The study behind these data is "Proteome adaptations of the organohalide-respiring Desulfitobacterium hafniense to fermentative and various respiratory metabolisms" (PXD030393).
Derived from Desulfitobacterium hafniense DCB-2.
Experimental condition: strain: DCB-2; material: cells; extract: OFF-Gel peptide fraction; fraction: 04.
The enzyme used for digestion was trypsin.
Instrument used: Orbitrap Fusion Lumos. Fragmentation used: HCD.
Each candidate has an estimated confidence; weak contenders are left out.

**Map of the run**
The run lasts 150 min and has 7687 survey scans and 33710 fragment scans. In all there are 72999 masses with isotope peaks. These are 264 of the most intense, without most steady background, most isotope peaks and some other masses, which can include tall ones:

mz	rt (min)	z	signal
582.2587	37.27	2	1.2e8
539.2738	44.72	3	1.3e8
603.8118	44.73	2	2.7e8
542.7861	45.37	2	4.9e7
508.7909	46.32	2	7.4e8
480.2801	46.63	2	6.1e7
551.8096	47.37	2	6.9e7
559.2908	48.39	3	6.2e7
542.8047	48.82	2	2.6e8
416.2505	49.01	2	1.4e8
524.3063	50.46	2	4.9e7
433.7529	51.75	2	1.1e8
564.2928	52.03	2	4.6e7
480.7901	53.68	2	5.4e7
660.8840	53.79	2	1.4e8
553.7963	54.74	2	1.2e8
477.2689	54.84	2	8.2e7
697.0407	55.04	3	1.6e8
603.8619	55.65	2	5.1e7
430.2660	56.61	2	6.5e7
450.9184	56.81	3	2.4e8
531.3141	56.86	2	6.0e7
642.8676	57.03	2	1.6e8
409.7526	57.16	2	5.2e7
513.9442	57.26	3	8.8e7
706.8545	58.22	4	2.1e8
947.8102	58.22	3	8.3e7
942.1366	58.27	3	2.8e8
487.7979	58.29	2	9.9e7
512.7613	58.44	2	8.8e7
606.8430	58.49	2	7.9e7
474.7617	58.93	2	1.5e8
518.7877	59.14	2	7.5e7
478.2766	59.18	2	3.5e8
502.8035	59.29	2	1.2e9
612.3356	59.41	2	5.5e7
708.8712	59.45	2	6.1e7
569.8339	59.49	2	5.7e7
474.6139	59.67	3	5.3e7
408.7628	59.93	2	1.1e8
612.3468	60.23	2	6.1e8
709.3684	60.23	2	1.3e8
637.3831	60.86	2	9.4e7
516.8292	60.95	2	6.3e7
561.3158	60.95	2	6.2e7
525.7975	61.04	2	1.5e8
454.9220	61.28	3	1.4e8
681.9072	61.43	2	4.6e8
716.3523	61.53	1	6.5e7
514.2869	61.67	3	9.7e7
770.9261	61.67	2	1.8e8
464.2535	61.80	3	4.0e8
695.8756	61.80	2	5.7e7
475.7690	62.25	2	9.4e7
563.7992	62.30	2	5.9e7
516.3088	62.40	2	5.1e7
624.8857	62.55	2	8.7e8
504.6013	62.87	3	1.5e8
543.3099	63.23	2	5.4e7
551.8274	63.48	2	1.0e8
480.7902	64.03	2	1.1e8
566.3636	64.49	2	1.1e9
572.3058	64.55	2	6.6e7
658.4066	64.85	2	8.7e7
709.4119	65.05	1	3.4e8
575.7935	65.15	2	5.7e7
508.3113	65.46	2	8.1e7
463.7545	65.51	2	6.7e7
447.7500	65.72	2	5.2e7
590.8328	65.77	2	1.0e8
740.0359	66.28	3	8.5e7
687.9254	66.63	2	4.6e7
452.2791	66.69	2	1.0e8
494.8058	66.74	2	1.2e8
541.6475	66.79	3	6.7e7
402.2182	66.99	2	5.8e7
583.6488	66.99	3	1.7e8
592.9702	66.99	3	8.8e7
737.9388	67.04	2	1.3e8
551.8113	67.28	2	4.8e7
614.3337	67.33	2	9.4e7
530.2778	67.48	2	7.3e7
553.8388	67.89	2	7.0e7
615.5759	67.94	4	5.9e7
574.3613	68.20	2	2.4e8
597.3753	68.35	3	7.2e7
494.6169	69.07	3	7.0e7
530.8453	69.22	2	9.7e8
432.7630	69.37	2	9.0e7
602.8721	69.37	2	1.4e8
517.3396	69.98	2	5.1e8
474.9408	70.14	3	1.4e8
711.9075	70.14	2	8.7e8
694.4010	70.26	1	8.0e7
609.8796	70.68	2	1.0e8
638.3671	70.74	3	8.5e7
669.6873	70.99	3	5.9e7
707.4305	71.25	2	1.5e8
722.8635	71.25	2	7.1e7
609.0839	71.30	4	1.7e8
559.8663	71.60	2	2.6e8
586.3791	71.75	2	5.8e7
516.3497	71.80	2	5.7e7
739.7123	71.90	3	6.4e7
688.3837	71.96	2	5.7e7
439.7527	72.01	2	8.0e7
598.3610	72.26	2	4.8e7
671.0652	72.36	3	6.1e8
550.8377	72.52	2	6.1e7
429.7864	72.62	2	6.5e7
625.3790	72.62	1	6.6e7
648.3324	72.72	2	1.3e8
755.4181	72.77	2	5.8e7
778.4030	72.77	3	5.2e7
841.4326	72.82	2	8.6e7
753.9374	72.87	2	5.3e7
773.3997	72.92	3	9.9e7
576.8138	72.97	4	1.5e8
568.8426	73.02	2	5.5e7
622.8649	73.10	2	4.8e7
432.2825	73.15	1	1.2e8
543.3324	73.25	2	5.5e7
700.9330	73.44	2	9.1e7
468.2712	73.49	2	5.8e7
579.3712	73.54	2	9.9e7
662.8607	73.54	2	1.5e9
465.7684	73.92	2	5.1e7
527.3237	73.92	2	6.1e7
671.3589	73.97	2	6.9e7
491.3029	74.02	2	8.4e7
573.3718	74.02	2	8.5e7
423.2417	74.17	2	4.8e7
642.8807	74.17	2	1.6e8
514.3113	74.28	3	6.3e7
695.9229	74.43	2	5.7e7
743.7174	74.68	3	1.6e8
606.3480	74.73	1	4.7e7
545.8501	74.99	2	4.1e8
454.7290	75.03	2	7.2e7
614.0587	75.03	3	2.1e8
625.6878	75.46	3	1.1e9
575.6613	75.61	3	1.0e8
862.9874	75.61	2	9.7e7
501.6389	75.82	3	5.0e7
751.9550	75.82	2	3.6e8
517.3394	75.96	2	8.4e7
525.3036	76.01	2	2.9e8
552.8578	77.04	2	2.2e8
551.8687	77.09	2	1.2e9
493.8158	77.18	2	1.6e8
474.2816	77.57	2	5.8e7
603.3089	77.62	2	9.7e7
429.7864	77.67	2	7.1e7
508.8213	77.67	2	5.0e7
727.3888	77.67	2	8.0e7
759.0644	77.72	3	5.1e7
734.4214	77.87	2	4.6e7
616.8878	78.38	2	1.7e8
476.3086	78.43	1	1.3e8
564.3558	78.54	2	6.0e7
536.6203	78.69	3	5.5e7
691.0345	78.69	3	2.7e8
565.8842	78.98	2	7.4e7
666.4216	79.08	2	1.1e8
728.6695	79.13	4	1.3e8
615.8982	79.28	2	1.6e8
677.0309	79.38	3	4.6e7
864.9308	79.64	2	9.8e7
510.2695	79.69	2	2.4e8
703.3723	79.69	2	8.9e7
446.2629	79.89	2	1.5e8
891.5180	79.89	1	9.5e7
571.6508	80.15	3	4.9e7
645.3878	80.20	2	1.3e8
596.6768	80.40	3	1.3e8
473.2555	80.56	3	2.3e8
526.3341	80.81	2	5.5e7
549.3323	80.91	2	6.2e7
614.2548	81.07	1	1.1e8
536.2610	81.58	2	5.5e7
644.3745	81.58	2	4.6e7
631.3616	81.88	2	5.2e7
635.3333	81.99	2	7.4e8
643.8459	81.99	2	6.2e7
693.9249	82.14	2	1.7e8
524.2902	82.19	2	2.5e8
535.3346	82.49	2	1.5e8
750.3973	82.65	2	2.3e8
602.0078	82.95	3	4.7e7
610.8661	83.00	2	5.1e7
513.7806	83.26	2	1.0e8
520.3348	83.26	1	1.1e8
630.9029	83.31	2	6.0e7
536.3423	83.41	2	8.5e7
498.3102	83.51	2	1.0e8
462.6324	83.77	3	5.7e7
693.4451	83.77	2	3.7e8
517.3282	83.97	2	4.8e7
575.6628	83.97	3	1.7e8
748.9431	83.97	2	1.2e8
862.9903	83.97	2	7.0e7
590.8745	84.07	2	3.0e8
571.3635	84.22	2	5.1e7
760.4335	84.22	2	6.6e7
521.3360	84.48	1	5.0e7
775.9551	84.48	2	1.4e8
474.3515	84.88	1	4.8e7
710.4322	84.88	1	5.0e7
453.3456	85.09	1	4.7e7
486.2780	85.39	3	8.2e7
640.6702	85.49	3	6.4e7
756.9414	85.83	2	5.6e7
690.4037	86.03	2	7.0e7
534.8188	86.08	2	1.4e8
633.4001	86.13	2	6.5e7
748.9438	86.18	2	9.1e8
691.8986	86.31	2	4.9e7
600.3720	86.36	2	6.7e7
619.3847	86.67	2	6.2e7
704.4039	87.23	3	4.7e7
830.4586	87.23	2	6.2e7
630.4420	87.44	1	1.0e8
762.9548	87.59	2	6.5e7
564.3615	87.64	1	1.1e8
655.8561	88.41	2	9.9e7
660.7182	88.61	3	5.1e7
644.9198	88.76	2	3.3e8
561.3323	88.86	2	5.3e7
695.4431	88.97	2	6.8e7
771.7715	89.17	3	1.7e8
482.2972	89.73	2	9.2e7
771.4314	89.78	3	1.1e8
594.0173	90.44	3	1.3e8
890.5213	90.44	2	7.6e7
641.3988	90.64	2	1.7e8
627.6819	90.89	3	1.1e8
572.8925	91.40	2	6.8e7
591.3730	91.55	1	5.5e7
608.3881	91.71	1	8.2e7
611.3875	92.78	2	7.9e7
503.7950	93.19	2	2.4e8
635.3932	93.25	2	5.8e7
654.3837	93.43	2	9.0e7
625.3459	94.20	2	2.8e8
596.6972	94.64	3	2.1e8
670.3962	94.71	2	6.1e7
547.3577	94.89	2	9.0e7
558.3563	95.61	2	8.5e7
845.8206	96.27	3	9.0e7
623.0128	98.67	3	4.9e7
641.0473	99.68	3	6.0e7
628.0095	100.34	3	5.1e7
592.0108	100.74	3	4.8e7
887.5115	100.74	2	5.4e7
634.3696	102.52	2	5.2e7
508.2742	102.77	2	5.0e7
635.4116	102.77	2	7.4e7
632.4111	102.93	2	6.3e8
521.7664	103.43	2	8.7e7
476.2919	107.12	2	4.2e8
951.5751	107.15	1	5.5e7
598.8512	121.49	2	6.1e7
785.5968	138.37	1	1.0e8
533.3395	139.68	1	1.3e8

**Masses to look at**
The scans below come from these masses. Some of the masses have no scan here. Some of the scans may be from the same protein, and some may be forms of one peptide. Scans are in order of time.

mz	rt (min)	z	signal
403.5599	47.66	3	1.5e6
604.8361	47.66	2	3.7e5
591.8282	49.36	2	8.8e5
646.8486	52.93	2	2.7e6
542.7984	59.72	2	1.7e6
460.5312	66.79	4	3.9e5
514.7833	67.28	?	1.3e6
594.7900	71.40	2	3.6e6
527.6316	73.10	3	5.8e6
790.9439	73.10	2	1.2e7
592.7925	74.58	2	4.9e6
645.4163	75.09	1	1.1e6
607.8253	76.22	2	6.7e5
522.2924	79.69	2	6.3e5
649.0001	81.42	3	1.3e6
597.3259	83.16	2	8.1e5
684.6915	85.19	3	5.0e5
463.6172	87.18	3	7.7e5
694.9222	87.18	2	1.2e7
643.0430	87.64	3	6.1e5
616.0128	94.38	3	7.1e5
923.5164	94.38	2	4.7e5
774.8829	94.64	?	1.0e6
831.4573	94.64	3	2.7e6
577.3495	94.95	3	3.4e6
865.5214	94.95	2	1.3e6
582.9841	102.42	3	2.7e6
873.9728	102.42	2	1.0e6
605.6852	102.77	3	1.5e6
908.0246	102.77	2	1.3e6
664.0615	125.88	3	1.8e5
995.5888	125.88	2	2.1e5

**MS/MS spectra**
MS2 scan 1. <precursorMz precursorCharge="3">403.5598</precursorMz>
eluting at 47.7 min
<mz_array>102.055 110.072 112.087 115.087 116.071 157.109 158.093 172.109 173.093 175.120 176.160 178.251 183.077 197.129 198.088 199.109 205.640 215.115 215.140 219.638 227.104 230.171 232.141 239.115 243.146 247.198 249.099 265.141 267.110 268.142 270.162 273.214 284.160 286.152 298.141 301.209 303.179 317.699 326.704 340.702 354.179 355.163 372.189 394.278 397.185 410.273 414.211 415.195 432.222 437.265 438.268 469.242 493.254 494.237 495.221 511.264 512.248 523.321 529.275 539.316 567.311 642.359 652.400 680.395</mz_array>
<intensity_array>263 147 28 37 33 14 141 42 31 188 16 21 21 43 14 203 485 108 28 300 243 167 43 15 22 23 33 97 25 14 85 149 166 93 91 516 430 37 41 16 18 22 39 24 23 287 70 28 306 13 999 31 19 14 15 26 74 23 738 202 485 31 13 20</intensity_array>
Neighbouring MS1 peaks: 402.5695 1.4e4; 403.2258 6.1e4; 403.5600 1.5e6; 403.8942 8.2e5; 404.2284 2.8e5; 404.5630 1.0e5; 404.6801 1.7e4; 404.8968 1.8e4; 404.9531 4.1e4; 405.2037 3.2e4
Labelled peaks: 175.120: y1+ +R, 232.141: y2+ +G, 303.179: y3+ +A, 432.222: y4+ +E, 529.275: y5+ +P, 265.141: y5++, 642.359: y6+ +I, 301.209: b1+ +(+229.16)-A, 438.268: b2+ +H, 219.638: b2++, 567.311: b3+ +E, 284.160: b3++, 680.395: b4+ +I, 340.702: b4++, 157.109: y1-H2O+, 158.093: y1-NH3+, 215.115: y2-NH3+, 286.152: y3-NH3+, 414.211: y4-H2O+, 415.195: y4-NH3+, 511.264: y5-H2O+, 512.248: y5-NH3+, 273.214: a1+, 410.273: a2+, 539.316: a3+, 652.400: a4+, 199.109: int PE-CO, 227.104: int PE, 239.115: int HE-CO, 249.099: int HE-H2O, 267.110: int HE, 298.141: int PEA, 355.163: int PEAG, 102.055: immonium E, 110.072: immonium H, 112.087: immonium R-NH3, 230.171: whole tag
What it could be:
1. (+229.16)-AHEIPEAGR (confident)

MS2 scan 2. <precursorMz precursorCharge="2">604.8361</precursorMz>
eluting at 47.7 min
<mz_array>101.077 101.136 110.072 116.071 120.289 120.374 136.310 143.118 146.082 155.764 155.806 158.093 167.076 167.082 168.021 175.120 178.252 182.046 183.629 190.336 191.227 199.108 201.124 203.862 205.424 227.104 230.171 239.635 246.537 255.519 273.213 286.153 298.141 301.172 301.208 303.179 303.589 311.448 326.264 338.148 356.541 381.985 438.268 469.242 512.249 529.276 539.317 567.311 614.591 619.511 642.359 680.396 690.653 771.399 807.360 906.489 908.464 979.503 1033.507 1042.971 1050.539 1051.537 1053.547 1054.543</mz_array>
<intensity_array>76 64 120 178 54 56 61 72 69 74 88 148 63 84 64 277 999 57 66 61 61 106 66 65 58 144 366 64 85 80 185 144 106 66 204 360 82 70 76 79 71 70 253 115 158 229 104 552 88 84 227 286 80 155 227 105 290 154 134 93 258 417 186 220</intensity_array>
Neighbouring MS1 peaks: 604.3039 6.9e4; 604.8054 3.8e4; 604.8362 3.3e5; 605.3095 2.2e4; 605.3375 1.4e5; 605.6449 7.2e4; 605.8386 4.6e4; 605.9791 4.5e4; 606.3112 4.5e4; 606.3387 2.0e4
The same neutral mass as scan 1, at another charge and at about the same time. Recurring here: that scan's b1+, b2+, b3+, b4+, y1+, y3+, y5+ and y6+.
Labelled peaks: 175.120: y1+ +R, 303.179: y3+ +AG, 529.276: y5+ +PE, 642.359: y6+ +I, 771.399: y7+ +E, 908.464: y8+ +H, 301.208: b1+ +(+229.16)-A, 438.268: b2+ +H, 567.311: b3+ +E, 680.396: b4+ +I, 906.489: b6+ +PE, 158.093: y1-NH3+, 286.153: y3-NH3+, 512.249: y5-NH3+, 273.213: a1+, 539.317: a3+, 298.141: int PEA, 110.072: immonium H, 230.171: whole tag
What it could be:
1. (+229.16)-AHEIPEAGR (confident)

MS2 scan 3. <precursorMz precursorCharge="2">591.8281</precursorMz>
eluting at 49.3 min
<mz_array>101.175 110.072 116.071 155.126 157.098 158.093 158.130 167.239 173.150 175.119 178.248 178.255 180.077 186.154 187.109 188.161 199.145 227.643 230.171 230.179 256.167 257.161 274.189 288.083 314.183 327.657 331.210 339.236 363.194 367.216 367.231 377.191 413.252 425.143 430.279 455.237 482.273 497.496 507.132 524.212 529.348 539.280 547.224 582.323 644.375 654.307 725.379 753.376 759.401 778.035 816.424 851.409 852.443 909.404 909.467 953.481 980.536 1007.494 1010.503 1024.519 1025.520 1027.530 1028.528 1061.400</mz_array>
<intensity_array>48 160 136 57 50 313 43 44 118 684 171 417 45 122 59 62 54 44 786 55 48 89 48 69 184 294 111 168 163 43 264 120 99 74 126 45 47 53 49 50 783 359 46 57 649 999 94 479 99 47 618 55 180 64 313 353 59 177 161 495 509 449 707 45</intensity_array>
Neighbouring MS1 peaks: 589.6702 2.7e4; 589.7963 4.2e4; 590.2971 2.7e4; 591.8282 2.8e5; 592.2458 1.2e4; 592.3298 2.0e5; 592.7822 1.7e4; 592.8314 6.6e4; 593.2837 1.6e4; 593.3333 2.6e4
Labelled peaks: 175.119: y1+ +R, 274.189: y2+ +V, 331.210: y3+ +G, 430.279: y4+ +V, 529.348: y5+ +V, 644.375: y6+ +D, 759.401: y7+ +D, 816.424: y8+ +G, 367.231: b1+ +(+229.16)-H, 539.280: b3+ +GD, 654.307: b4+ +D, 327.657: b4++, 753.376: b5+ +V, 377.191: b5++, 852.443: b6+ +V, 909.467: b7+ +G, 455.237: b7++, 158.093: y1-NH3+, 257.161: y2-NH3+, 314.183: y3-NH3+, 413.252: y4-NH3+, 339.236: a1+, 725.379: a5+, 157.098: int VG, 199.145: int VV, 256.167: int VVG, 288.083: int GDD, 110.072: immonium H, 230.171: whole tag
What it could be:
1. (+229.16)-HGDDVVGVR (confident)

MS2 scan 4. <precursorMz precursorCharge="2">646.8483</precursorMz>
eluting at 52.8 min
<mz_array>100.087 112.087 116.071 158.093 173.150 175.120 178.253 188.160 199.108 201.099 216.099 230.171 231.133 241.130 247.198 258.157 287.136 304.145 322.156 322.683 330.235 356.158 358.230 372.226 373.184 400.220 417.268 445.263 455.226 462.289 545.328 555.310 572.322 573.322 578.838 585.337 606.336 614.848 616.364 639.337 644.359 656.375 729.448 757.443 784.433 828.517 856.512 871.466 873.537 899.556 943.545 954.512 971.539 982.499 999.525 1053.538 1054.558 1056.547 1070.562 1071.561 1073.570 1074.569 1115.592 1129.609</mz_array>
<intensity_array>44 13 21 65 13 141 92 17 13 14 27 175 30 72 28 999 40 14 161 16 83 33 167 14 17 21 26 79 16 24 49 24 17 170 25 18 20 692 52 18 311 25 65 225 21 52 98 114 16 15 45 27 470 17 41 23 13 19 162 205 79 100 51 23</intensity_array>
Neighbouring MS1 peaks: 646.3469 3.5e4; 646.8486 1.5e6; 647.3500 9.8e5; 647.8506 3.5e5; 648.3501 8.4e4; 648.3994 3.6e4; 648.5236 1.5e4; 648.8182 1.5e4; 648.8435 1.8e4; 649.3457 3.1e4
Labelled peaks: 175.120: y1+ +R, 322.156: y2+ +M(+15.99), 358.230: b1+ +(+229.16)-Q, 445.263: b2+ +S, 573.322: b3+ +Q, 644.359: b4+ +A, 757.443: b5+ +I, 856.512: b6+ +V, 971.539: b7+ +D, 158.093: y1-NH3+, 258.157: y2-CH4SO+, 304.145: y2-H2O+, 373.184: y3-CH4SO+, 585.337: y5-CH4SO+, 656.375: y6-CH4SO+, 784.433: y7-CH4SO+, 871.466: y8-CH4SO+, 555.310: b3-H2O+, 954.512: b7-NH3+, 330.235: a1+, 417.268: a2+, 545.328: a3+, 616.364: a4+, 729.448: a5+, 828.517: a6+, 943.545: a7+, 614.848: precursor-CH4SO++, 287.136: int SQA, 400.220: int SQAI, 112.087: immonium R-NH3, 230.171: whole tag
What it could be:
1. (+229.16)-QSQAIVDM(+15.99)R (confident)

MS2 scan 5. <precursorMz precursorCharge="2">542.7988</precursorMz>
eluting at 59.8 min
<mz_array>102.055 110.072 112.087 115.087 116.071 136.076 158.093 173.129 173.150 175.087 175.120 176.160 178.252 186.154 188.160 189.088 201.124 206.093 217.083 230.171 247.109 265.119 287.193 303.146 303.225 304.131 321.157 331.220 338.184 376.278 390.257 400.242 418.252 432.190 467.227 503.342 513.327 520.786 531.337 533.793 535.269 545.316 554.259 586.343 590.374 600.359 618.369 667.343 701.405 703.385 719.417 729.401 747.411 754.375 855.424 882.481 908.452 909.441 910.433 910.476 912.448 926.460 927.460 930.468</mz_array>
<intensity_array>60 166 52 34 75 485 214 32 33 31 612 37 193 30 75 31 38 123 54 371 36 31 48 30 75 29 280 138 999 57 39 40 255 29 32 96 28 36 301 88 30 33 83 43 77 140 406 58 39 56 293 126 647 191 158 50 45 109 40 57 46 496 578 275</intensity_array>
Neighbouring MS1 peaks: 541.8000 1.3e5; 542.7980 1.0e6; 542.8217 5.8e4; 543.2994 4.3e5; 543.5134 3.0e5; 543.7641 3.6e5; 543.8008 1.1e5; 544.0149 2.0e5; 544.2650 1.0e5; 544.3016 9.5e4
Labelled peaks: 175.120: y1+ +R, 338.184: y2+ +Y, 467.227: y3+ +E, 554.259: y4+ +S, 667.343: y5+ +L, 754.375: y6+ +S, 331.220: b1+ +(+229.16)-T, 418.252: b2+ +S, 531.337: b3+ +L, 618.369: b4+ +S, 747.411: b5+ +E, 910.476: b6+ +Y, 158.093: y1-NH3+, 321.157: y2-NH3+, 400.242: b2-H2O+, 513.327: b3-H2O+, 600.359: b4-H2O+, 729.401: b5-H2O+, 303.225: a1+, 390.257: a2+, 503.342: a3+, 590.374: a4+, 719.417: a5+, 882.481: a6+, 533.793: precursor-H2O++, 173.129: int SL-CO, 189.088: int SE-CO, 201.124: int SL, 217.083: int SE, 102.055: immonium E, 112.087: immonium R-NH3, 136.076: immonium Y, 230.171: whole tag
What it could be:
1. (+229.16)-TSLSEYR (confident)

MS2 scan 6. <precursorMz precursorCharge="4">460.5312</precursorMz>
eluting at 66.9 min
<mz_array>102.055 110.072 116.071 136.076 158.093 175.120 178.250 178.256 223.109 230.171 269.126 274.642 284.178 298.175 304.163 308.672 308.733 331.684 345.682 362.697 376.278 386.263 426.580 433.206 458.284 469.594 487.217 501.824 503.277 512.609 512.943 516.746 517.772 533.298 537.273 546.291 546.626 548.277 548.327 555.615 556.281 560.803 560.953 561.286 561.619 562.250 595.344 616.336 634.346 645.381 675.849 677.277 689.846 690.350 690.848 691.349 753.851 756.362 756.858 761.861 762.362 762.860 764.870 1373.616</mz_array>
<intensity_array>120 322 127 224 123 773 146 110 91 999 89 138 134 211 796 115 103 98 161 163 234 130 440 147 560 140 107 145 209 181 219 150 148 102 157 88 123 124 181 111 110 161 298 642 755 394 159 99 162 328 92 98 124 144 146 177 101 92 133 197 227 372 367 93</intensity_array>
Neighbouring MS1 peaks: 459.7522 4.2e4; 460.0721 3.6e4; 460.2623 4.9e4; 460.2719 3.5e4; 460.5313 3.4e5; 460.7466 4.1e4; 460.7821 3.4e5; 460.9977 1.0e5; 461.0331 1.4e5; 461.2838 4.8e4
Labelled peaks: 376.278: y1+ +K(+229.16), 548.327: y3+ +GD, 645.381: y4+ +P, 501.824: y5++ +K(+229.16), 458.284: b2+ +(+229.16)-LD, 595.344: b3+ +H, 298.175: b3++, 362.697: b4++ +E, 102.055: immonium E, 110.072: immonium H, 230.171: whole tag
What it could be:
1. (+229.16)-LDHELK(+229.16)PGDK(+229.16) (confident)

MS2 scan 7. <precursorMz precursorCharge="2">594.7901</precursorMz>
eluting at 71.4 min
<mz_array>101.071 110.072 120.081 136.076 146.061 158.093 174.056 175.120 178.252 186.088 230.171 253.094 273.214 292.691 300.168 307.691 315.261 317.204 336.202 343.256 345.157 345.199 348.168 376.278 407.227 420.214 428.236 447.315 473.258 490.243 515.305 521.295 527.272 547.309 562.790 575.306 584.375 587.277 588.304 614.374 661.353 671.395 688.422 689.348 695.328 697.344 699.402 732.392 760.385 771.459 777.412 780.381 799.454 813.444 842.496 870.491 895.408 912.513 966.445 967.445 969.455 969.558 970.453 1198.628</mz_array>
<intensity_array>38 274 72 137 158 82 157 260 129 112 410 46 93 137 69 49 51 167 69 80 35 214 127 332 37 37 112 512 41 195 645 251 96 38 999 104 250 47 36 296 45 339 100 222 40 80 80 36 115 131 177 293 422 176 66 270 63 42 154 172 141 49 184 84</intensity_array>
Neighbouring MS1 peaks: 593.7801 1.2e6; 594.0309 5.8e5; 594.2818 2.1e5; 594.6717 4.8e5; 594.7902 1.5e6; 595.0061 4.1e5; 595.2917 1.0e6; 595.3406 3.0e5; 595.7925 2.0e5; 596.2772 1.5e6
Labelled peaks: 175.120: y1+ +R, 697.344: y5+, 345.199: b1+ +(+229.16)-D, 158.093: y1-NH3+, 348.168: y2-NH3+, 780.381: y6-CH4SO+, 428.236: b2-CH4SO+, 575.306: b3-CH4SO+, 689.348: b4-CH4SO+, 760.385: b5-CH4SO+, 317.204: a1+, 562.790: precursor-CH4SO++, 120.081: immonium F, 230.171: whole tag
What it could be:
1. (+229.16)-DM(+15.99)FNAW(+3.99)R (doubtful)

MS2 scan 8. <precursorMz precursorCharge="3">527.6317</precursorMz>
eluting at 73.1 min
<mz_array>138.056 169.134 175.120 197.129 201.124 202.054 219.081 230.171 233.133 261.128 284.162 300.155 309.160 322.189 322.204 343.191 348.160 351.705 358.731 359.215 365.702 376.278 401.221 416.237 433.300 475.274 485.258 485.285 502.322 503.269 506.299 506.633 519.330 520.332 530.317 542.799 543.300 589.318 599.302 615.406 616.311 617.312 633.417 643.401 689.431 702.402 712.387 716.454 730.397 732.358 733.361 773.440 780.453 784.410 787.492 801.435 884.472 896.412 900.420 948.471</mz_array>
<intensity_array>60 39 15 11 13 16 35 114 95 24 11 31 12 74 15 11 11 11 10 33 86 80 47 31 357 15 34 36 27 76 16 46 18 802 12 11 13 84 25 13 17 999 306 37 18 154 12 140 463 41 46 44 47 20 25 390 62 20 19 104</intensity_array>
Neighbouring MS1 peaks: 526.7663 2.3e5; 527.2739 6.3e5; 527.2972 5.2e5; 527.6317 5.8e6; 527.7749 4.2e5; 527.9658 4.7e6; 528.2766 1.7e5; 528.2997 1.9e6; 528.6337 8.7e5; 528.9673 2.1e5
Labelled peaks: 376.278: y1+ +K(+229.16), 433.300: y2+ +G, 520.332: y3+ +S, 633.417: y4+ +I, 780.453: y5+ +M(+15.99), 359.215: b1+ +(+229.16)-E, 416.237: b2+ +G, 503.269: b3+ +S, 617.312: b4+ +N, 730.397: b5+ +L, 801.435: b6+ +A, 948.471: b7+ +M(+15.99), 502.322: y3-H2O+, 615.406: y4-H2O+, 716.454: y5-CH4SO+, 787.492: y6-CH4SO+, 485.258: b3-H2O+, 599.302: b4-H2O+, 712.387: b5-H2O+, 784.410: b6-NH3+, 884.472: b7-CH4SO+, 475.274: a3+, 589.318: a4+, 702.402: a5+, 773.440: a6+, 506.299: precursor-CH4SO+++, 201.124: int IS, 219.081: int AM(+15.99), 233.133: int M(+15.99)I-CO, 261.128: int M(+15.99)I, 348.160: int M(+15.99)IS, 230.171: whole tag
What it could be:
1. (+229.16)-EGSNLAM(+15.99)ISGK(+229.16) (confident)

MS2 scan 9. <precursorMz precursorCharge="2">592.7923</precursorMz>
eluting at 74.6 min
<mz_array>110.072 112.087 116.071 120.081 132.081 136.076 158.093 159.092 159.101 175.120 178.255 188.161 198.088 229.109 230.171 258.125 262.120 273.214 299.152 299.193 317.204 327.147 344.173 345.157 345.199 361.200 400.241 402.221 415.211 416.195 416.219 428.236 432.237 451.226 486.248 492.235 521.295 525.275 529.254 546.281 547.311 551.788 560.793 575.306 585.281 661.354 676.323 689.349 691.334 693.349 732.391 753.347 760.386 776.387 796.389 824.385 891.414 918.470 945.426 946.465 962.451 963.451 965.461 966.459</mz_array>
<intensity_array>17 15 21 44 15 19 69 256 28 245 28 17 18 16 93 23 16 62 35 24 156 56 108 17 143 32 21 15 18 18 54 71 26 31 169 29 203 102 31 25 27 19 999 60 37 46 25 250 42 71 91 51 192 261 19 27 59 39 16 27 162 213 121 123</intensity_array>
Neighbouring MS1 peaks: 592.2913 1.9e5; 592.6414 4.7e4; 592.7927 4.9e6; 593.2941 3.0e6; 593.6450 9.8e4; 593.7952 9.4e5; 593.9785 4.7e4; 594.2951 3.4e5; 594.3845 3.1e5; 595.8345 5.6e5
Labelled peaks: 175.120: y1+ +R, 361.200: y2+ +W, 432.237: y3+ +A, 546.281: y4+ +N, 693.349: y5+ +F, 345.199: b1+ +(+229.16)-D, 492.235: b2+ +M(+15.99), 753.347: b4+ +FN, 824.385: b5+ +A, 158.093: y1-NH3+, 344.173: y2-NH3+, 415.211: y3-NH3+, 529.254: y4-NH3+, 676.323: y5-NH3+, 776.387: y6-CH4SO+, 428.236: b2-CH4SO+, 575.306: b3-CH4SO+, 689.349: b4-CH4SO+, 760.386: b5-CH4SO+, 946.465: b6-CH4SO+, 317.204: a1+, 796.389: a5+, 560.793: precursor-CH4SO++, 112.087: immonium R-NH3, 120.081: immonium F, 159.092: immonium W, 230.171: whole tag
What it could be:
1. (+229.16)-DM(+15.99)FNAWR (confident)

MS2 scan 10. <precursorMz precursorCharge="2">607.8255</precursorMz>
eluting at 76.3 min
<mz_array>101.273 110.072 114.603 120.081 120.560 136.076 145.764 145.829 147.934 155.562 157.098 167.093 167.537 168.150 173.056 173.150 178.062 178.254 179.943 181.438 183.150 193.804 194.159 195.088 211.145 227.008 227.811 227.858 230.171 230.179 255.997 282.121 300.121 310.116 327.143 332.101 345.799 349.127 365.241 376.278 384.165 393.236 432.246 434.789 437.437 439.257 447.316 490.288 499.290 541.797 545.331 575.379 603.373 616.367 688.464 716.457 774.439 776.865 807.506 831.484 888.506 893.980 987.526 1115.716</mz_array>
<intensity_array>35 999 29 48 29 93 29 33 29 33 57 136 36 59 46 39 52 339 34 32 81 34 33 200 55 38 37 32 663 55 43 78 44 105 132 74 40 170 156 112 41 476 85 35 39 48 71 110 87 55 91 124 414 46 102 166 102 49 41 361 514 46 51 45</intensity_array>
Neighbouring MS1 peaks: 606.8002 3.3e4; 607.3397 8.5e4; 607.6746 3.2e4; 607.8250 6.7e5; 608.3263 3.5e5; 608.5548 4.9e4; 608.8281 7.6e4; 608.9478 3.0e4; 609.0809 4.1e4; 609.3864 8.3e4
Labelled peaks: 327.143: y3+ +HGN, 384.165: y4+ +G, 393.236: b1+ +(+229.16)-Y, 490.288: b2+ +P, 603.373: b3+ +L, 716.457: b4+ +I, 831.484: b5+ +D, 888.506: b6+ +G, 541.797: b8++ +HG, 173.056: y2-NH3+, 310.116: y3-NH3+, 365.241: a1+, 575.379: a3+, 688.464: a4+, 167.093: int GH-CO, 183.150: int PL-CO, 195.088: int GH, 211.145: int PL, 439.257: int PLID, 110.072: immonium H, 136.076: immonium Y, 230.171: whole tag
What it could be:
1. (+229.16)-YPLIDGHGN (confident)

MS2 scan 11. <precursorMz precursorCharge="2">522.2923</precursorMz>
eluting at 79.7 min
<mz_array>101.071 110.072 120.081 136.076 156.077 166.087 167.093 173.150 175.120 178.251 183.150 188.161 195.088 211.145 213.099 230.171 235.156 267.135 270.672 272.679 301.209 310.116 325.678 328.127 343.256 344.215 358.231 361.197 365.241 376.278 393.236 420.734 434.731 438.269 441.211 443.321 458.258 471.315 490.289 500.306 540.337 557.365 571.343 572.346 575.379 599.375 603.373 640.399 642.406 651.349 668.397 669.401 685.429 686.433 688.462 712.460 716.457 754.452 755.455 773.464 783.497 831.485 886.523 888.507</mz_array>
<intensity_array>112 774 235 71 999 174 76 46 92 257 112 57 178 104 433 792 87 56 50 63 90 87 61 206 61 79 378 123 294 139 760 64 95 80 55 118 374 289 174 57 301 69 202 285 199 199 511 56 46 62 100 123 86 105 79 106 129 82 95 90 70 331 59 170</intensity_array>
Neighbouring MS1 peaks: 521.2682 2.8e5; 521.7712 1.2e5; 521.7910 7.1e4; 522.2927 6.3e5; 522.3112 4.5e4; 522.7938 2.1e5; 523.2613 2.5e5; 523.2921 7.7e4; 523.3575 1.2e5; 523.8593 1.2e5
Relative to scan 10, this peptide measures about 171.07 Da lighter. Shared peaks include that scan's b1+, b2+, b3+, b4+, b5+ and b6+. Shifted by that mass: scan 10's y3+ to 156.077 (y1+ here), y4+ to 213.099 (y2+ here).
Labelled peaks: 156.077: y1+ +H, 213.099: y2+ +G, 328.127: y3+ +D, 441.211: y4+ +I, 651.349: y6+ +PL, 393.236: b1+ +(+229.16)-Y, 490.289: b2+ +P, 603.373: b3+ +L, 716.457: b4+ +I, 831.485: b5+ +D, 888.507: b6+ +G, 195.088: y2-H2O+, 310.116: y3-H2O+, 365.241: a1+, 575.379: a3+, 688.462: a4+, 183.150: int PL-CO, 211.145: int PL, 110.072: immonium H, 136.076: immonium Y, 230.171: whole tag
What it could be:
1. (+229.16)-YPLIDGH (confident)

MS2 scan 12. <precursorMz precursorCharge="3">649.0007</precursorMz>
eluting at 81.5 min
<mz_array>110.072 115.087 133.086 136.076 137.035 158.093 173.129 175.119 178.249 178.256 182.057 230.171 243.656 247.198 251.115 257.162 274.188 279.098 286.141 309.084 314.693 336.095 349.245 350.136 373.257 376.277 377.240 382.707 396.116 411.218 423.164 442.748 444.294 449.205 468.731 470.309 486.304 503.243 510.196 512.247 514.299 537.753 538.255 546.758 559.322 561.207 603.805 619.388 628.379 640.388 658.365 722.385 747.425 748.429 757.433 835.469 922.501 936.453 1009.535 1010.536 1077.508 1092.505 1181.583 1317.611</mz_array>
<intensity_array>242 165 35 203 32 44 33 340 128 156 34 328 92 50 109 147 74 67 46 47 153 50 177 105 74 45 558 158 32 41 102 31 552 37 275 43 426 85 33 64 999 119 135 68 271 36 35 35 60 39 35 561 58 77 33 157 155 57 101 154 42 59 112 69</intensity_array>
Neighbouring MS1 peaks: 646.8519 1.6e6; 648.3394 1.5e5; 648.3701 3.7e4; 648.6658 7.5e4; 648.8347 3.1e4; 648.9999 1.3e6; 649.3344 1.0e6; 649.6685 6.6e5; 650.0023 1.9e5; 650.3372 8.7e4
Labelled peaks: 175.119: y1+ +R, 274.188: y2+ +V, 373.257: y3+ +V, 444.294: y4+ +A, 559.322: y5+ +D, 722.385: y6+ +Y, 835.469: y7+ +I, 922.501: y8+ +S, 1009.535: y9+ +S, 1181.583: y11+ +GD, 377.240: b1+ +(+229.16)-F, 514.299: b2+ +H, 382.707: b4++ +PH(+15.99), 411.218: b5++ +G, 936.453: b6+ +D, 468.731: b6++, 512.247: b7++ +S, 158.093: y1-NH3+, 257.162: y2-NH3+, 1317.611: y12-NH3+, 503.243: b7-H2O++, 1092.505: b8-H2O+, 546.758: b8-H2O++, 349.245: a1+, 486.304: a2+, 251.115: int PH(+15.99), 279.098: int YD, 286.141: int DAV, 350.136: int YDA, 423.164: int PH(+15.99)GD, 449.205: int YDAV, 510.196: int PH(+15.99)GDS, 110.072: immonium H, 136.076: immonium Y, 230.171: whole tag
What it could be:
1. (+229.16)-FHPH(+15.99)GDSSIYDAVVR (tentative)
2. (+229.16)-FHP(+15.99)HGDSSIYDAVVR (doubtful)
Positional isomers that this scan does not fully resolve.

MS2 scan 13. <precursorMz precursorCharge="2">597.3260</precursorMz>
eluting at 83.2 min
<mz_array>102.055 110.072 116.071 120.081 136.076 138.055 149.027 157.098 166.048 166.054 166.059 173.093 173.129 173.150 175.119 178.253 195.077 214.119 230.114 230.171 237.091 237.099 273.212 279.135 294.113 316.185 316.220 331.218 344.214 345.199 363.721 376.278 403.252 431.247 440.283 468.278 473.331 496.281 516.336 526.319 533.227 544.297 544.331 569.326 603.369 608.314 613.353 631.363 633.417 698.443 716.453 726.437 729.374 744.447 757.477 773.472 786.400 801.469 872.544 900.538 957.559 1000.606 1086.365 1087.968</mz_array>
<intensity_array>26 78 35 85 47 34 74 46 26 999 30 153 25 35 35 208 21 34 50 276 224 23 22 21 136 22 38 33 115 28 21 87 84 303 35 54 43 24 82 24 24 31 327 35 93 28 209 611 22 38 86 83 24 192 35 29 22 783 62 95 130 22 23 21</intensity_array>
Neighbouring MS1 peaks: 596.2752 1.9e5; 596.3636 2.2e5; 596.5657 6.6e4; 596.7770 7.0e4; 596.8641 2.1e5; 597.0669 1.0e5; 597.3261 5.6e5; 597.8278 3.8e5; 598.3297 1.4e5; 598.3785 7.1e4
Labelled peaks: 166.054: y1+ +M(+15.99), 237.091: y2+ +A, 294.113: y3+ +G, 344.214: b1+ +(+229.16)-N, 431.247: b2+ +S, 544.331: b3+ +L, 631.363: b4+ +S, 744.447: b5+ +I, 801.469: b6+ +G, 900.538: b7+ +V, 957.559: b8+ +G, 102.055: y1-CH4SO+, 173.093: y2-CH4SO+, 230.114: y3-CH4SO+, 526.319: b3-H2O+, 613.353: b4-H2O+, 726.437: b5-H2O+, 316.220: a1+, 403.252: a2+, 516.336: a3+, 603.369: a4+, 716.453: a5+, 773.472: a6+, 872.544: a7+, 157.098: int GV, 214.119: int GVG, 230.171: whole tag
What it could be:
1. (+229.16)-NSLSIGVGAM(+15.99) (confident)

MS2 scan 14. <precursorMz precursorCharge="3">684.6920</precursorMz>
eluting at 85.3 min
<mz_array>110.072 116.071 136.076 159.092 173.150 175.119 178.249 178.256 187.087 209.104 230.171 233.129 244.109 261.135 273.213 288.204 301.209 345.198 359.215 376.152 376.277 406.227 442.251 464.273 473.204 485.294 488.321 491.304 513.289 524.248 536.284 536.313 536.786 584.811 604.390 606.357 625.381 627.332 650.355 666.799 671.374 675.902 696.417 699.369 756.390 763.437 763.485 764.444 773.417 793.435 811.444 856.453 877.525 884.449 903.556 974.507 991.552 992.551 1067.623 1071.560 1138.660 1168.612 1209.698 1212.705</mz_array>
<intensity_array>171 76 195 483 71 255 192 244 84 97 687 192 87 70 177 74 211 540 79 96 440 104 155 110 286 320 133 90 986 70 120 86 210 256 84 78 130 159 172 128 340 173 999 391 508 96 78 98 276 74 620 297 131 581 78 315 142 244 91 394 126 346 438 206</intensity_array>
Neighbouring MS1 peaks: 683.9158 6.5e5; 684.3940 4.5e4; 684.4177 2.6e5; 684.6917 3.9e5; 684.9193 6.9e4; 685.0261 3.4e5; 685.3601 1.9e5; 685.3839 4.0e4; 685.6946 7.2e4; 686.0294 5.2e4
Labelled peaks: 175.119: y1+ +R, 288.204: y2+ +L, 488.321: y4+ +TV, 625.381: y5+ +H, 696.417: y6+ +A, 811.444: y7+ +N(+0.98), 406.227: y7++, 974.507: y8+ +Y, 1071.560: y9+ +P, 536.284: y9++, 1168.612: y10+ +P, 584.811: y10++, 345.198: b1+ +(+229.16)-D, 442.251: b2+ +P, 513.289: b3+ +A, 699.369: b4+ +W, 756.390: b5+ +G, 884.449: b6+ +Q, 793.435: y7-H2O+, 485.294: a3+, 671.374: a4+, 856.453: a6+, 209.104: int AH, 244.109: int WG, 376.152: int PYN(+0.98), 473.204: int PPYN(+0.98), 110.072: immonium H, 136.076: immonium Y, 159.092: immonium W, 230.171: whole tag
What it could be:
1. (+229.16)-DPAWGQPPYN(+0.98)AHTVLR (confident)

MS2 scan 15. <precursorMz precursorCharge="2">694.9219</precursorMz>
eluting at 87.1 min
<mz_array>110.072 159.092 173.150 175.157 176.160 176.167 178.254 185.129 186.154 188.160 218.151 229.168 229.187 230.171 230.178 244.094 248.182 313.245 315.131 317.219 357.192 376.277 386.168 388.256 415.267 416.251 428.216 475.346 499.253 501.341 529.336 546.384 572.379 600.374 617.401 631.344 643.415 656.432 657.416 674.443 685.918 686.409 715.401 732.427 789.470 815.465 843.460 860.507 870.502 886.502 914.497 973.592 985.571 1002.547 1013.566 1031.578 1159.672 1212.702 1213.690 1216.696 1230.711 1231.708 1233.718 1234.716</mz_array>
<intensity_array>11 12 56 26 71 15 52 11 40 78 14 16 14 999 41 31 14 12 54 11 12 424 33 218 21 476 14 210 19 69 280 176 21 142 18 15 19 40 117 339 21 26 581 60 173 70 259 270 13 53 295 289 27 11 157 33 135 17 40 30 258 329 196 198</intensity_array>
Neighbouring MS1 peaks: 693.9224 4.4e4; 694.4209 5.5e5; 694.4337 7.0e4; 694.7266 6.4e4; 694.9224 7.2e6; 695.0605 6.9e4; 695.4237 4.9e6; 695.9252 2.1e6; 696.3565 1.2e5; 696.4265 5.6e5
Labelled peaks: 376.277: y1+ +K(+229.16), 475.346: y2+ +V, 546.384: y3+ +A, 674.443: y4+ +Q, 789.470: y5+ +D, 860.507: y6+ +A, 973.592: y7+ +L, 416.251: b1+ +(+229.16)-W, 529.336: b2+ +L, 600.374: b3+ +A, 715.401: b4+ +D, 843.460: b5+ +Q, 914.497: b6+ +A, 1013.566: b7+ +V, 656.432: y4-H2O+, 657.416: y4-NH3+, 388.256: a1+, 501.341: a2+, 572.379: a3+, 815.465: a5+, 886.502: a6+, 985.571: a7+, 685.918: precursor-H2O++, 686.409: precursor-NH3++, 185.129: int LA, 244.094: int DQ, 315.131: int ADQ, 386.168: int ADQA, 428.216: int LADQ, 159.092: immonium W, 230.171: whole tag
What it could be:
1. (+229.16)-WLADQAVK(+229.16) (confident)

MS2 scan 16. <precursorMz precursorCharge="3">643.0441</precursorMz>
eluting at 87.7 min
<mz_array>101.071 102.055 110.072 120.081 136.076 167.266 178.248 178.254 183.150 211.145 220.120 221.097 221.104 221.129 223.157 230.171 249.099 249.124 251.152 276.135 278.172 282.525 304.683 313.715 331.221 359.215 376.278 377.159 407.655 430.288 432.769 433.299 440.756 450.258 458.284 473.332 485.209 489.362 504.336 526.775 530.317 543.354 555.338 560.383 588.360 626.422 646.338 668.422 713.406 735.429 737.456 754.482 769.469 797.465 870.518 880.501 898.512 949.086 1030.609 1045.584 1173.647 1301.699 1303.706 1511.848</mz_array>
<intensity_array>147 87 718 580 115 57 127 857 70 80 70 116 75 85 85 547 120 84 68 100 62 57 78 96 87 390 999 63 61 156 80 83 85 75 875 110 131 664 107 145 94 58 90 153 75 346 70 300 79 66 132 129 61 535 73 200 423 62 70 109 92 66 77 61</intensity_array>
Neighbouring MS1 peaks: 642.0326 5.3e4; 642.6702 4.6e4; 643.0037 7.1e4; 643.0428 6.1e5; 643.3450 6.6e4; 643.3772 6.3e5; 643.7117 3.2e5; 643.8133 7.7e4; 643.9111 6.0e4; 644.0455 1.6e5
Labelled peaks: 376.278: y1+ +K(+229.16), 489.362: y2+ +I, 626.422: y3+ +H, 313.715: y3++, 754.482: y4+ +Q, 735.429: y10++, 359.215: b1+ +(+229.16)-E, 458.284: b2+ +V, 555.338: b3+ +P, 668.422: b4+ +L, 797.465: b5+ +E, 898.512: b6+ +T, 1045.584: b7+ +F, 1173.647: b8+ +Q, 1301.699: b9+ +Q, 737.456: y4-NH3+, 880.501: b6-H2O+, 331.221: a1+, 430.288: a2+, 769.469: a5+, 870.518: a6+, 183.150: int PL-CO, 211.145: int PL, 221.129: int TF-CO, 223.157: int HI-CO, 249.124: int TF, 251.152: int HI, 276.135: int FQ, 101.071: immonium Q, 102.055: immonium E, 110.072: immonium H, 120.081: immonium F, 230.171: whole tag
What it could be:
1. (+229.16)-EVPLETFQQHIK(+229.16) (confident)

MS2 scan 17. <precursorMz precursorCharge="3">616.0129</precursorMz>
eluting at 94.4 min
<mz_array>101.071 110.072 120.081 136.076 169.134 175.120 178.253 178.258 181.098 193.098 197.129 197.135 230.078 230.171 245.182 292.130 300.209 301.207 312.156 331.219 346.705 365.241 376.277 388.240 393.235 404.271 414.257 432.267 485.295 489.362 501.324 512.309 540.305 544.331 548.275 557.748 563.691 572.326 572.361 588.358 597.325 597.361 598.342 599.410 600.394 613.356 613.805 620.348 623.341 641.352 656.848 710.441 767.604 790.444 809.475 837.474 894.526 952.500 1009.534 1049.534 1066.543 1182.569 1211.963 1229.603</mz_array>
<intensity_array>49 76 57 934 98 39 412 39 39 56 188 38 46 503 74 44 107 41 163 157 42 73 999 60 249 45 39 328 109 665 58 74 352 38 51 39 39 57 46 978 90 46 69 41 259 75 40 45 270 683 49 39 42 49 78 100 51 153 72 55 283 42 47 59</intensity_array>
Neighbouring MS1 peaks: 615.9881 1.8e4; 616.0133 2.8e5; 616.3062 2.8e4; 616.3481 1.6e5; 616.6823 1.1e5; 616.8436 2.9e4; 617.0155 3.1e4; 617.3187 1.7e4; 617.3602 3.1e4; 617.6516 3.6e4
Labelled peaks: 376.277: y1+ +K(+229.16), 489.362: y2+ +I, 245.182: y2++, 894.526: y6+, 393.235: b1+ +(+229.16)-Y, 540.305: b2+ +F, 641.352: b3+ +T, 837.474: b5+ +PV, 952.500: b6+ +D, 1066.543: b8+ +GG, 1229.603: b9+ +Y, 599.410: y3-H2O+, 600.394: y3-NH3+, 623.341: b3-H2O+, 365.241: a1+, 512.309: a2+, 613.356: a3+, 809.475: a5+, 169.134: int PV-CO, 197.129: int PV, 230.078: int DGG, 292.130: int YQ, 312.156: int PVD, 101.071: immonium Q, 120.081: immonium F, 136.076: immonium Y, 230.171: whole tag
What it could be:
1. (+229.16)-YFTPVDGGYQIK(+229.16) (confident)

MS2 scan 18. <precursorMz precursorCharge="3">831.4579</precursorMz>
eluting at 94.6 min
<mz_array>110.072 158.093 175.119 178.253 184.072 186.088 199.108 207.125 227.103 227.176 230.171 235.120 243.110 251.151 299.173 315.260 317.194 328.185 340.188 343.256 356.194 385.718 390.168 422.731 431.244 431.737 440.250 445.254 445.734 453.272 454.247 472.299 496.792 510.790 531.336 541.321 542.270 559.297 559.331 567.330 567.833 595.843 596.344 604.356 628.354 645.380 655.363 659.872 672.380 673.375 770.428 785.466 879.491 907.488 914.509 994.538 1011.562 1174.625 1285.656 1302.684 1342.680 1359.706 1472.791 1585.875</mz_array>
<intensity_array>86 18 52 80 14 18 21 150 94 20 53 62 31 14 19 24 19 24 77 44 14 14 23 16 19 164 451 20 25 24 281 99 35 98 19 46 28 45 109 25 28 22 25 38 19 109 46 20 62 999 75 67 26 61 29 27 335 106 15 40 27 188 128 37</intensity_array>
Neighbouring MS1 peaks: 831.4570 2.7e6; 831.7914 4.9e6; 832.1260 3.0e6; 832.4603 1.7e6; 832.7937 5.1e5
Labelled peaks: 175.119: y1+ +R, 317.194: y3+ +AA, 445.254: y4+ +Q, 559.297: y5+ +N, 672.380: y6+ +L, 785.466: y7+ +I, 914.509: y8+ +E, 1011.562: y9+ +P, 1174.625: y10+ +Y, 1302.684: y11+ +Q, 1359.706: y12+ +G, 1472.791: y13+ +L, 1585.875: y14+ +L, 343.256: b1+ +(+229.16)-I, 472.299: b2+ +E, 559.331: b3+ +S, 673.375: b4+ +N, 770.428: b5+ +P, 907.488: b6+ +H, 454.247: b6++, 510.790: b7++ +L, 567.330: b8++ +L, 595.843: b9++ +G, 659.872: b10++ +Q, 158.093: y1-NH3+, 542.270: y5-NH3+, 994.538: y9-NH3+, 1285.656: y11-NH3+, 1342.680: y12-NH3+, 541.321: b3-H2O+, 655.363: b4-H2O+, 445.734: b6-NH3++, 315.260: a1+, 531.336: a3+, 645.380: a4+, 879.491: a6+, 186.088: int GQ, 199.108: int PE-CO, 207.125: int PH-CO, 227.103: int PE, 227.176: int LL, 235.120: int PH, 243.110: int NQ, 251.151: int HL, 299.173: int LGQ, 340.188: int PEI, 356.194: int LNQ, 390.168: int YPE, 453.272: int PEIL, 110.072: immonium H, 230.171: whole tag, 567.833: b8++ M+1, 596.344: b9++ M+1
What it could be:
1. (+229.16)-IESNPHLLGQYPEILNQAAR (confident)

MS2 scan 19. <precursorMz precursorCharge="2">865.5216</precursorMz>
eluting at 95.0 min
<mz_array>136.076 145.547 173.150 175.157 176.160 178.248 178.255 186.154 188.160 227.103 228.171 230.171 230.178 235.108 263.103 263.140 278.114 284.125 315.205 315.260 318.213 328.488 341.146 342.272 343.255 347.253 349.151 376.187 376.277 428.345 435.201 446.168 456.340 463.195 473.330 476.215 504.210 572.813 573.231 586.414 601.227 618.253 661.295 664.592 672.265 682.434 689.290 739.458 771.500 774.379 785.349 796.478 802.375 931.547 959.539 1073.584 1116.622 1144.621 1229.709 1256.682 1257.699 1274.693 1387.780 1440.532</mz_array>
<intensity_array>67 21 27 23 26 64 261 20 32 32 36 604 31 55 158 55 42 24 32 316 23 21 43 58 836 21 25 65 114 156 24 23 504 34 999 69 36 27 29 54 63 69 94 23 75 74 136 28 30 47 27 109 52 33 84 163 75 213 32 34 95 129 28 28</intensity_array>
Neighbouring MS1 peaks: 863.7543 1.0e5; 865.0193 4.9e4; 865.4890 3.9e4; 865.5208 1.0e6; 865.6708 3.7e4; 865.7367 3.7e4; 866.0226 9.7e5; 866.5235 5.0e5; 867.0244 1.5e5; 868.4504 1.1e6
Labelled peaks: 376.277: y1+ +K(+229.16), 473.330: y2+ +P, 586.414: y3+ +I, 771.500: y5+ +NA, 1274.693: y10+, 1387.780: y11+ +I, 343.255: b1+ +(+229.16)-L, 456.340: b2+ +I, 682.434: b4+ +PE, 739.458: b5+ +G, 796.478: b6+ +G, 959.539: b7+ +Y, 1073.584: b8+ +N, 1144.621: b9+ +A, 1257.699: b10+ +I, 1256.682: y10-H2O+, 315.260: a1+, 428.345: a2+, 931.547: a7+, 1116.622: a9+, 1229.709: a10+, 227.103: int PE, 278.114: int YN, 284.125: int PEG, 341.146: int PEGG, 349.151: int YNA, 504.210: int PEGGY, 618.253: int PEGGYN, 136.076: immonium Y, 230.171: whole tag
What it could be:
1. (+229.16)-LIPEGGYNAIPK(+229.16) (confident)

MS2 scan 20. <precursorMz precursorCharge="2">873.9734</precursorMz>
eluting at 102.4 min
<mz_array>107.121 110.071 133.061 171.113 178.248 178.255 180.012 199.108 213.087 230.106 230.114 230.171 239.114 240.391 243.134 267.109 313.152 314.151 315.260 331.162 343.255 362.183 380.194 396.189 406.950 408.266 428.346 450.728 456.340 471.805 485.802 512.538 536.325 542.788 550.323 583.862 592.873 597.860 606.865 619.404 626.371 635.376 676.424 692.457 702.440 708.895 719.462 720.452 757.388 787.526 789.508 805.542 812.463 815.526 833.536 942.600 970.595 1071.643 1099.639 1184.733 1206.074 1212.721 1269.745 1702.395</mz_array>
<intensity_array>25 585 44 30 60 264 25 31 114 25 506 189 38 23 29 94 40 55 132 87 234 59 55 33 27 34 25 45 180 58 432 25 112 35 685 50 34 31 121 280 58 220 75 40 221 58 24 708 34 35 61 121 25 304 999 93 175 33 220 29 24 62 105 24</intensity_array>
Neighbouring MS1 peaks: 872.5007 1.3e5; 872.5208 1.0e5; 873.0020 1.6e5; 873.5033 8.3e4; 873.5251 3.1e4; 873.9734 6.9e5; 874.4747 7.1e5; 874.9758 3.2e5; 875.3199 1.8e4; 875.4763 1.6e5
Labelled peaks: 133.061: y1+ +N, 230.114: y2+ +P, 331.162: y3+ +T, 343.255: b1+ +(+229.16)-I, 456.340: b2+ +I, 619.404: b3+ +Y, 720.452: b4+ +T, 833.536: b5+ +L, 970.595: b6+ +H, 485.802: b6++, 1099.639: b7+ +E, 550.323: b7++, 1212.721: b8+ +L, 606.865: b8++, 1269.745: b9+ +G, 635.376: b9++, 708.895: b10++ +M(+15.99), 213.087: y2-NH3+, 313.152: y3-H2O+, 702.440: b4-H2O+, 815.526: b5-H2O+, 597.860: b8-H2O++, 626.371: b9-H2O++, 315.260: a1+, 428.346: a2+, 692.457: a4+, 805.542: a5+, 942.600: a6+, 1071.643: a7+, 1184.733: a8+, 171.113: int LG, 199.108: int TP, 239.114: int HE-CO, 243.134: int EL, 267.109: int HE, 362.183: int LHE-H2O, 380.194: int LHE, 110.071: immonium H, 230.171: whole tag
What it could be:
1. (+229.16)-IIYTLHELGM(+15.99)TPN (confident)

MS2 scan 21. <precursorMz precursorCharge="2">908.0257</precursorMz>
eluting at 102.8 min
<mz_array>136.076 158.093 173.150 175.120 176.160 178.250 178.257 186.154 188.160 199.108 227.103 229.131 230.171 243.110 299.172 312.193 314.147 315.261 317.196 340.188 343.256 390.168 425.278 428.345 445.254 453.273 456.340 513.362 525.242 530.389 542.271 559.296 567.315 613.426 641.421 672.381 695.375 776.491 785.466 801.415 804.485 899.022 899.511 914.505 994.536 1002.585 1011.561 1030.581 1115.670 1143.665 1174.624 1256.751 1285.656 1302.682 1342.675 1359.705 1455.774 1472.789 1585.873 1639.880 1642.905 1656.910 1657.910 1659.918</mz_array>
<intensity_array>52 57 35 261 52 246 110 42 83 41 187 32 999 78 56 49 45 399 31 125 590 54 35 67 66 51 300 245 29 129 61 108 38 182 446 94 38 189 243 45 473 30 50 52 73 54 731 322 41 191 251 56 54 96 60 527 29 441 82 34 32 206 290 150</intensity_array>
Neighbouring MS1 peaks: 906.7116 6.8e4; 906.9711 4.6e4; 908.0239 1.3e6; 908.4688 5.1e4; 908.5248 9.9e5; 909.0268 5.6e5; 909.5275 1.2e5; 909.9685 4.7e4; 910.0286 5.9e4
Compared with scan 18, this peptide measures about 677.32 Da lighter. The peaks in common include that scan's y6+, y7+, y8+, y9+, y10+, y11+, y12+ and y13+.
Labelled peaks: 175.120: y1+ +R, 317.196: y3+ +AA, 445.254: y4+ +Q, 559.296: y5+ +N, 672.381: y6+ +L, 785.466: y7+ +I, 914.505: y8+ +E, 1011.561: y9+ +P, 1174.624: y10+ +Y, 1302.682: y11+ +Q, 1359.705: y12+ +G, 1472.789: y13+ +L, 343.256: b1+ +(+229.16)-L, 456.340: b2+ +L, 513.362: b3+ +G, 641.421: b4+ +Q, 804.485: b5+ +Y, 1030.581: b7+ +PE, 1143.665: b8+ +I, 1256.751: b9+ +L, 158.093: y1-NH3+, 229.131: y2-NH3+, 542.271: y5-NH3+, 994.536: y9-NH3+, 1285.656: y11-NH3+, 1342.675: y12-NH3+, 1455.774: y13-NH3+, 315.261: a1+, 428.345: a2+, 613.426: a4+, 776.491: a5+, 1002.585: a7+, 1115.670: a8+, 899.022: precursor-H2O++, 899.511: precursor-NH3++, 199.108: int PE-CO, 227.103: int PE, 243.110: int NQ, 299.172: int LGQ, 314.147: int NQA, 340.188: int PEI, 390.168: int YPE, 453.273: int PEIL, 567.315: int PEILN, 695.375: int PEILNQ, 136.076: immonium Y, 230.171: whole tag
What it could be:
1. (+229.16)-LLGQYPEILNQAAR (confident)

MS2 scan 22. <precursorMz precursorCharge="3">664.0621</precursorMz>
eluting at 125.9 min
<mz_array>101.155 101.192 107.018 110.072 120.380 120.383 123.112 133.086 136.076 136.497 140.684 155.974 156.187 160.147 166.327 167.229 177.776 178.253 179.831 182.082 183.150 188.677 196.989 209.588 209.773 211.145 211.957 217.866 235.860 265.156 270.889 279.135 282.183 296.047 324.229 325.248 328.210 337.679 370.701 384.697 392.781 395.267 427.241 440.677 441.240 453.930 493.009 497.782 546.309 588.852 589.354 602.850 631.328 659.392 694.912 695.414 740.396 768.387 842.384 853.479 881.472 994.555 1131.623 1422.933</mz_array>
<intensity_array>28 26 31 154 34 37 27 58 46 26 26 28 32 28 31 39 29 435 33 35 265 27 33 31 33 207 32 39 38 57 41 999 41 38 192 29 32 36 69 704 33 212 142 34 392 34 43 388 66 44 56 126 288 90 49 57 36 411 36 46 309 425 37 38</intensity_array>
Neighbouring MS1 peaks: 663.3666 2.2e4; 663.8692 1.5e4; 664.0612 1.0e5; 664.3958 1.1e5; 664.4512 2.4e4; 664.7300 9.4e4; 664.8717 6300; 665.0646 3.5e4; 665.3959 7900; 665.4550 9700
Labelled peaks: 182.082: y1+ +Y, 279.135: y2+ +P, 631.328: b4+, 768.387: b5+ +H, 384.697: b5++, 881.472: b6+ +I, 441.240: b6++, 994.555: b7+ +I, 497.782: b7++, 546.309: b8++ +P, 602.850: b9++ +I, 659.392: b10++ +L, 694.912: b11++ +A, 740.396: a5+, 853.479: a6+, 183.150: int IP-CO, 211.145: int IP, 282.183: int ALP, 324.229: int IIP, 395.267: int PILA, 110.072: immonium H, 136.076: immonium Y, 695.414: b11++ M+1
What it could be:
1. (+229.16)-AESNHIIPILALPLPY (confident)

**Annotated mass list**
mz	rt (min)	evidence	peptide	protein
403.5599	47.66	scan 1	(+229.16)-AHEIPEAGR	gyrA
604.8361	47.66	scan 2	(+229.16)-AHEIPEAGR	gyrA
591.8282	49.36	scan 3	(+229.16)-HGDDVVGVR	Electron-transferring-flavoprotein dehydrogenase (B8FX79)
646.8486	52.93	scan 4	(+229.16)-QSQAIVDM(+15.99)R	gyrA
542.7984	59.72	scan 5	(+229.16)-TSLSEYR	gyrA
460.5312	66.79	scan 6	(+229.16)-LDHELK(+229.16)PGDK(+229.16)	Cell division protein (B8FYU4)
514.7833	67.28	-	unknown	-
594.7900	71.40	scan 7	(+229.16)-DM(+15.99)FNAW(+3.99)R (only a guess)	Electron-transferring-flavoprotein dehydrogenase (B8FX79), if the peptide is right
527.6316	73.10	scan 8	(+229.16)-EGSNLAM(+15.99)ISGK(+229.16)	Electron-transferring-flavoprotein dehydrogenase (B8FX79)
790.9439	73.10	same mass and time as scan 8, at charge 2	(+229.16)-EGSNLAM(+15.99)ISGK(+229.16)	Electron-transferring-flavoprotein dehydrogenase (B8FX79)
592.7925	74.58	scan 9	(+229.16)-DM(+15.99)FNAWR	Electron-transferring-flavoprotein dehydrogenase (B8FX79)
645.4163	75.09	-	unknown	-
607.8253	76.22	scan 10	(+229.16)-YPLIDGHGN	gyrA
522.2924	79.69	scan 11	(+229.16)-YPLIDGH	gyrA
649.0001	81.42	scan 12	(+229.16)-FHPH(+15.99)GDSSIYDAVVR (uncertain)	gyrA, if the peptide is right
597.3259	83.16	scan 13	(+229.16)-NSLSIGVGAM(+15.99)	Electron-transferring-flavoprotein dehydrogenase (B8FX79)
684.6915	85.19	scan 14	(+229.16)-DPAWGQPPYN(+0.98)AHTVLR	Electron-transferring-flavoprotein dehydrogenase (B8FX79)
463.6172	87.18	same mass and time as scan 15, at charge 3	(+229.16)-WLADQAVK(+229.16)	Electron-transferring-flavoprotein dehydrogenase (B8FX79)
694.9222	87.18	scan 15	(+229.16)-WLADQAVK(+229.16)	Electron-transferring-flavoprotein dehydrogenase (B8FX79)
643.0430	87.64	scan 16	(+229.16)-EVPLETFQQHIK(+229.16)	Lipolytic protein G-D-S-L family (B8FVL4)
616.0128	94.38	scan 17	(+229.16)-YFTPVDGGYQIK(+229.16)	protein-glutamate O-methyltransferase (B8FTW8)
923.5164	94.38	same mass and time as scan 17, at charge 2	(+229.16)-YFTPVDGGYQIK(+229.16)	protein-glutamate O-methyltransferase (B8FTW8)
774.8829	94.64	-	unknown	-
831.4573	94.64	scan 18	(+229.16)-IESNPHLLGQYPEILNQAAR	Electron-transferring-flavoprotein dehydrogenase (B8FX79)
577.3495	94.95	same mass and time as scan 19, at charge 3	(+229.16)-LIPEGGYNAIPK(+229.16)	Electron-transferring-flavoprotein dehydrogenase (B8FX79)
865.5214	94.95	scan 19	(+229.16)-LIPEGGYNAIPK(+229.16)	Electron-transferring-flavoprotein dehydrogenase (B8FX79)
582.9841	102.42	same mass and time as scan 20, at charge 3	(+229.16)-IIYTLHELGM(+15.99)TPN	gyrA
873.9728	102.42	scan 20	(+229.16)-IIYTLHELGM(+15.99)TPN	gyrA
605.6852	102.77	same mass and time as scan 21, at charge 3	(+229.16)-LLGQYPEILNQAAR	Electron-transferring-flavoprotein dehydrogenase (B8FX79)
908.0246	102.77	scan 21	(+229.16)-LLGQYPEILNQAAR	Electron-transferring-flavoprotein dehydrogenase (B8FX79)
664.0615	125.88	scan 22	(+229.16)-AESNHIIPILALPLPY	Lipolytic protein G-D-S-L family (B8FVL4)
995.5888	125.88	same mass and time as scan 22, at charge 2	(+229.16)-AESNHIIPILALPLPY	Lipolytic protein G-D-S-L family (B8FVL4)

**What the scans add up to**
- Scans 1, 2, 4, 5, 10, 11 and 20: 6 peptides of DNA gyrase subunit A (gyrA, B8FXX1). These scans cover residues 50-62, 102-110, 422-430, 572-580 and 726-732 of its 828 residues. Scan 12 may belong here too.
- Scans 3, 8, 9, 13, 14, 15, 18, 19 and 21: 9 peptides of Electron-transferring-flavoprotein dehydrogenase (Dhaf_2774, B8FX79). These scans cover residues 90-105, 111-118, 135-143, 231-240, 280-291, 313-323, 369-388 and 421-427 of its 430 residues. Scan 7 may belong here too.
- Scans 16 and 22: 2 peptides of Lipolytic protein G-D-S-L family (Dhaf_4411, B8FVL4). These scans cover residues 128-139 and 145-160 of its 228 residues.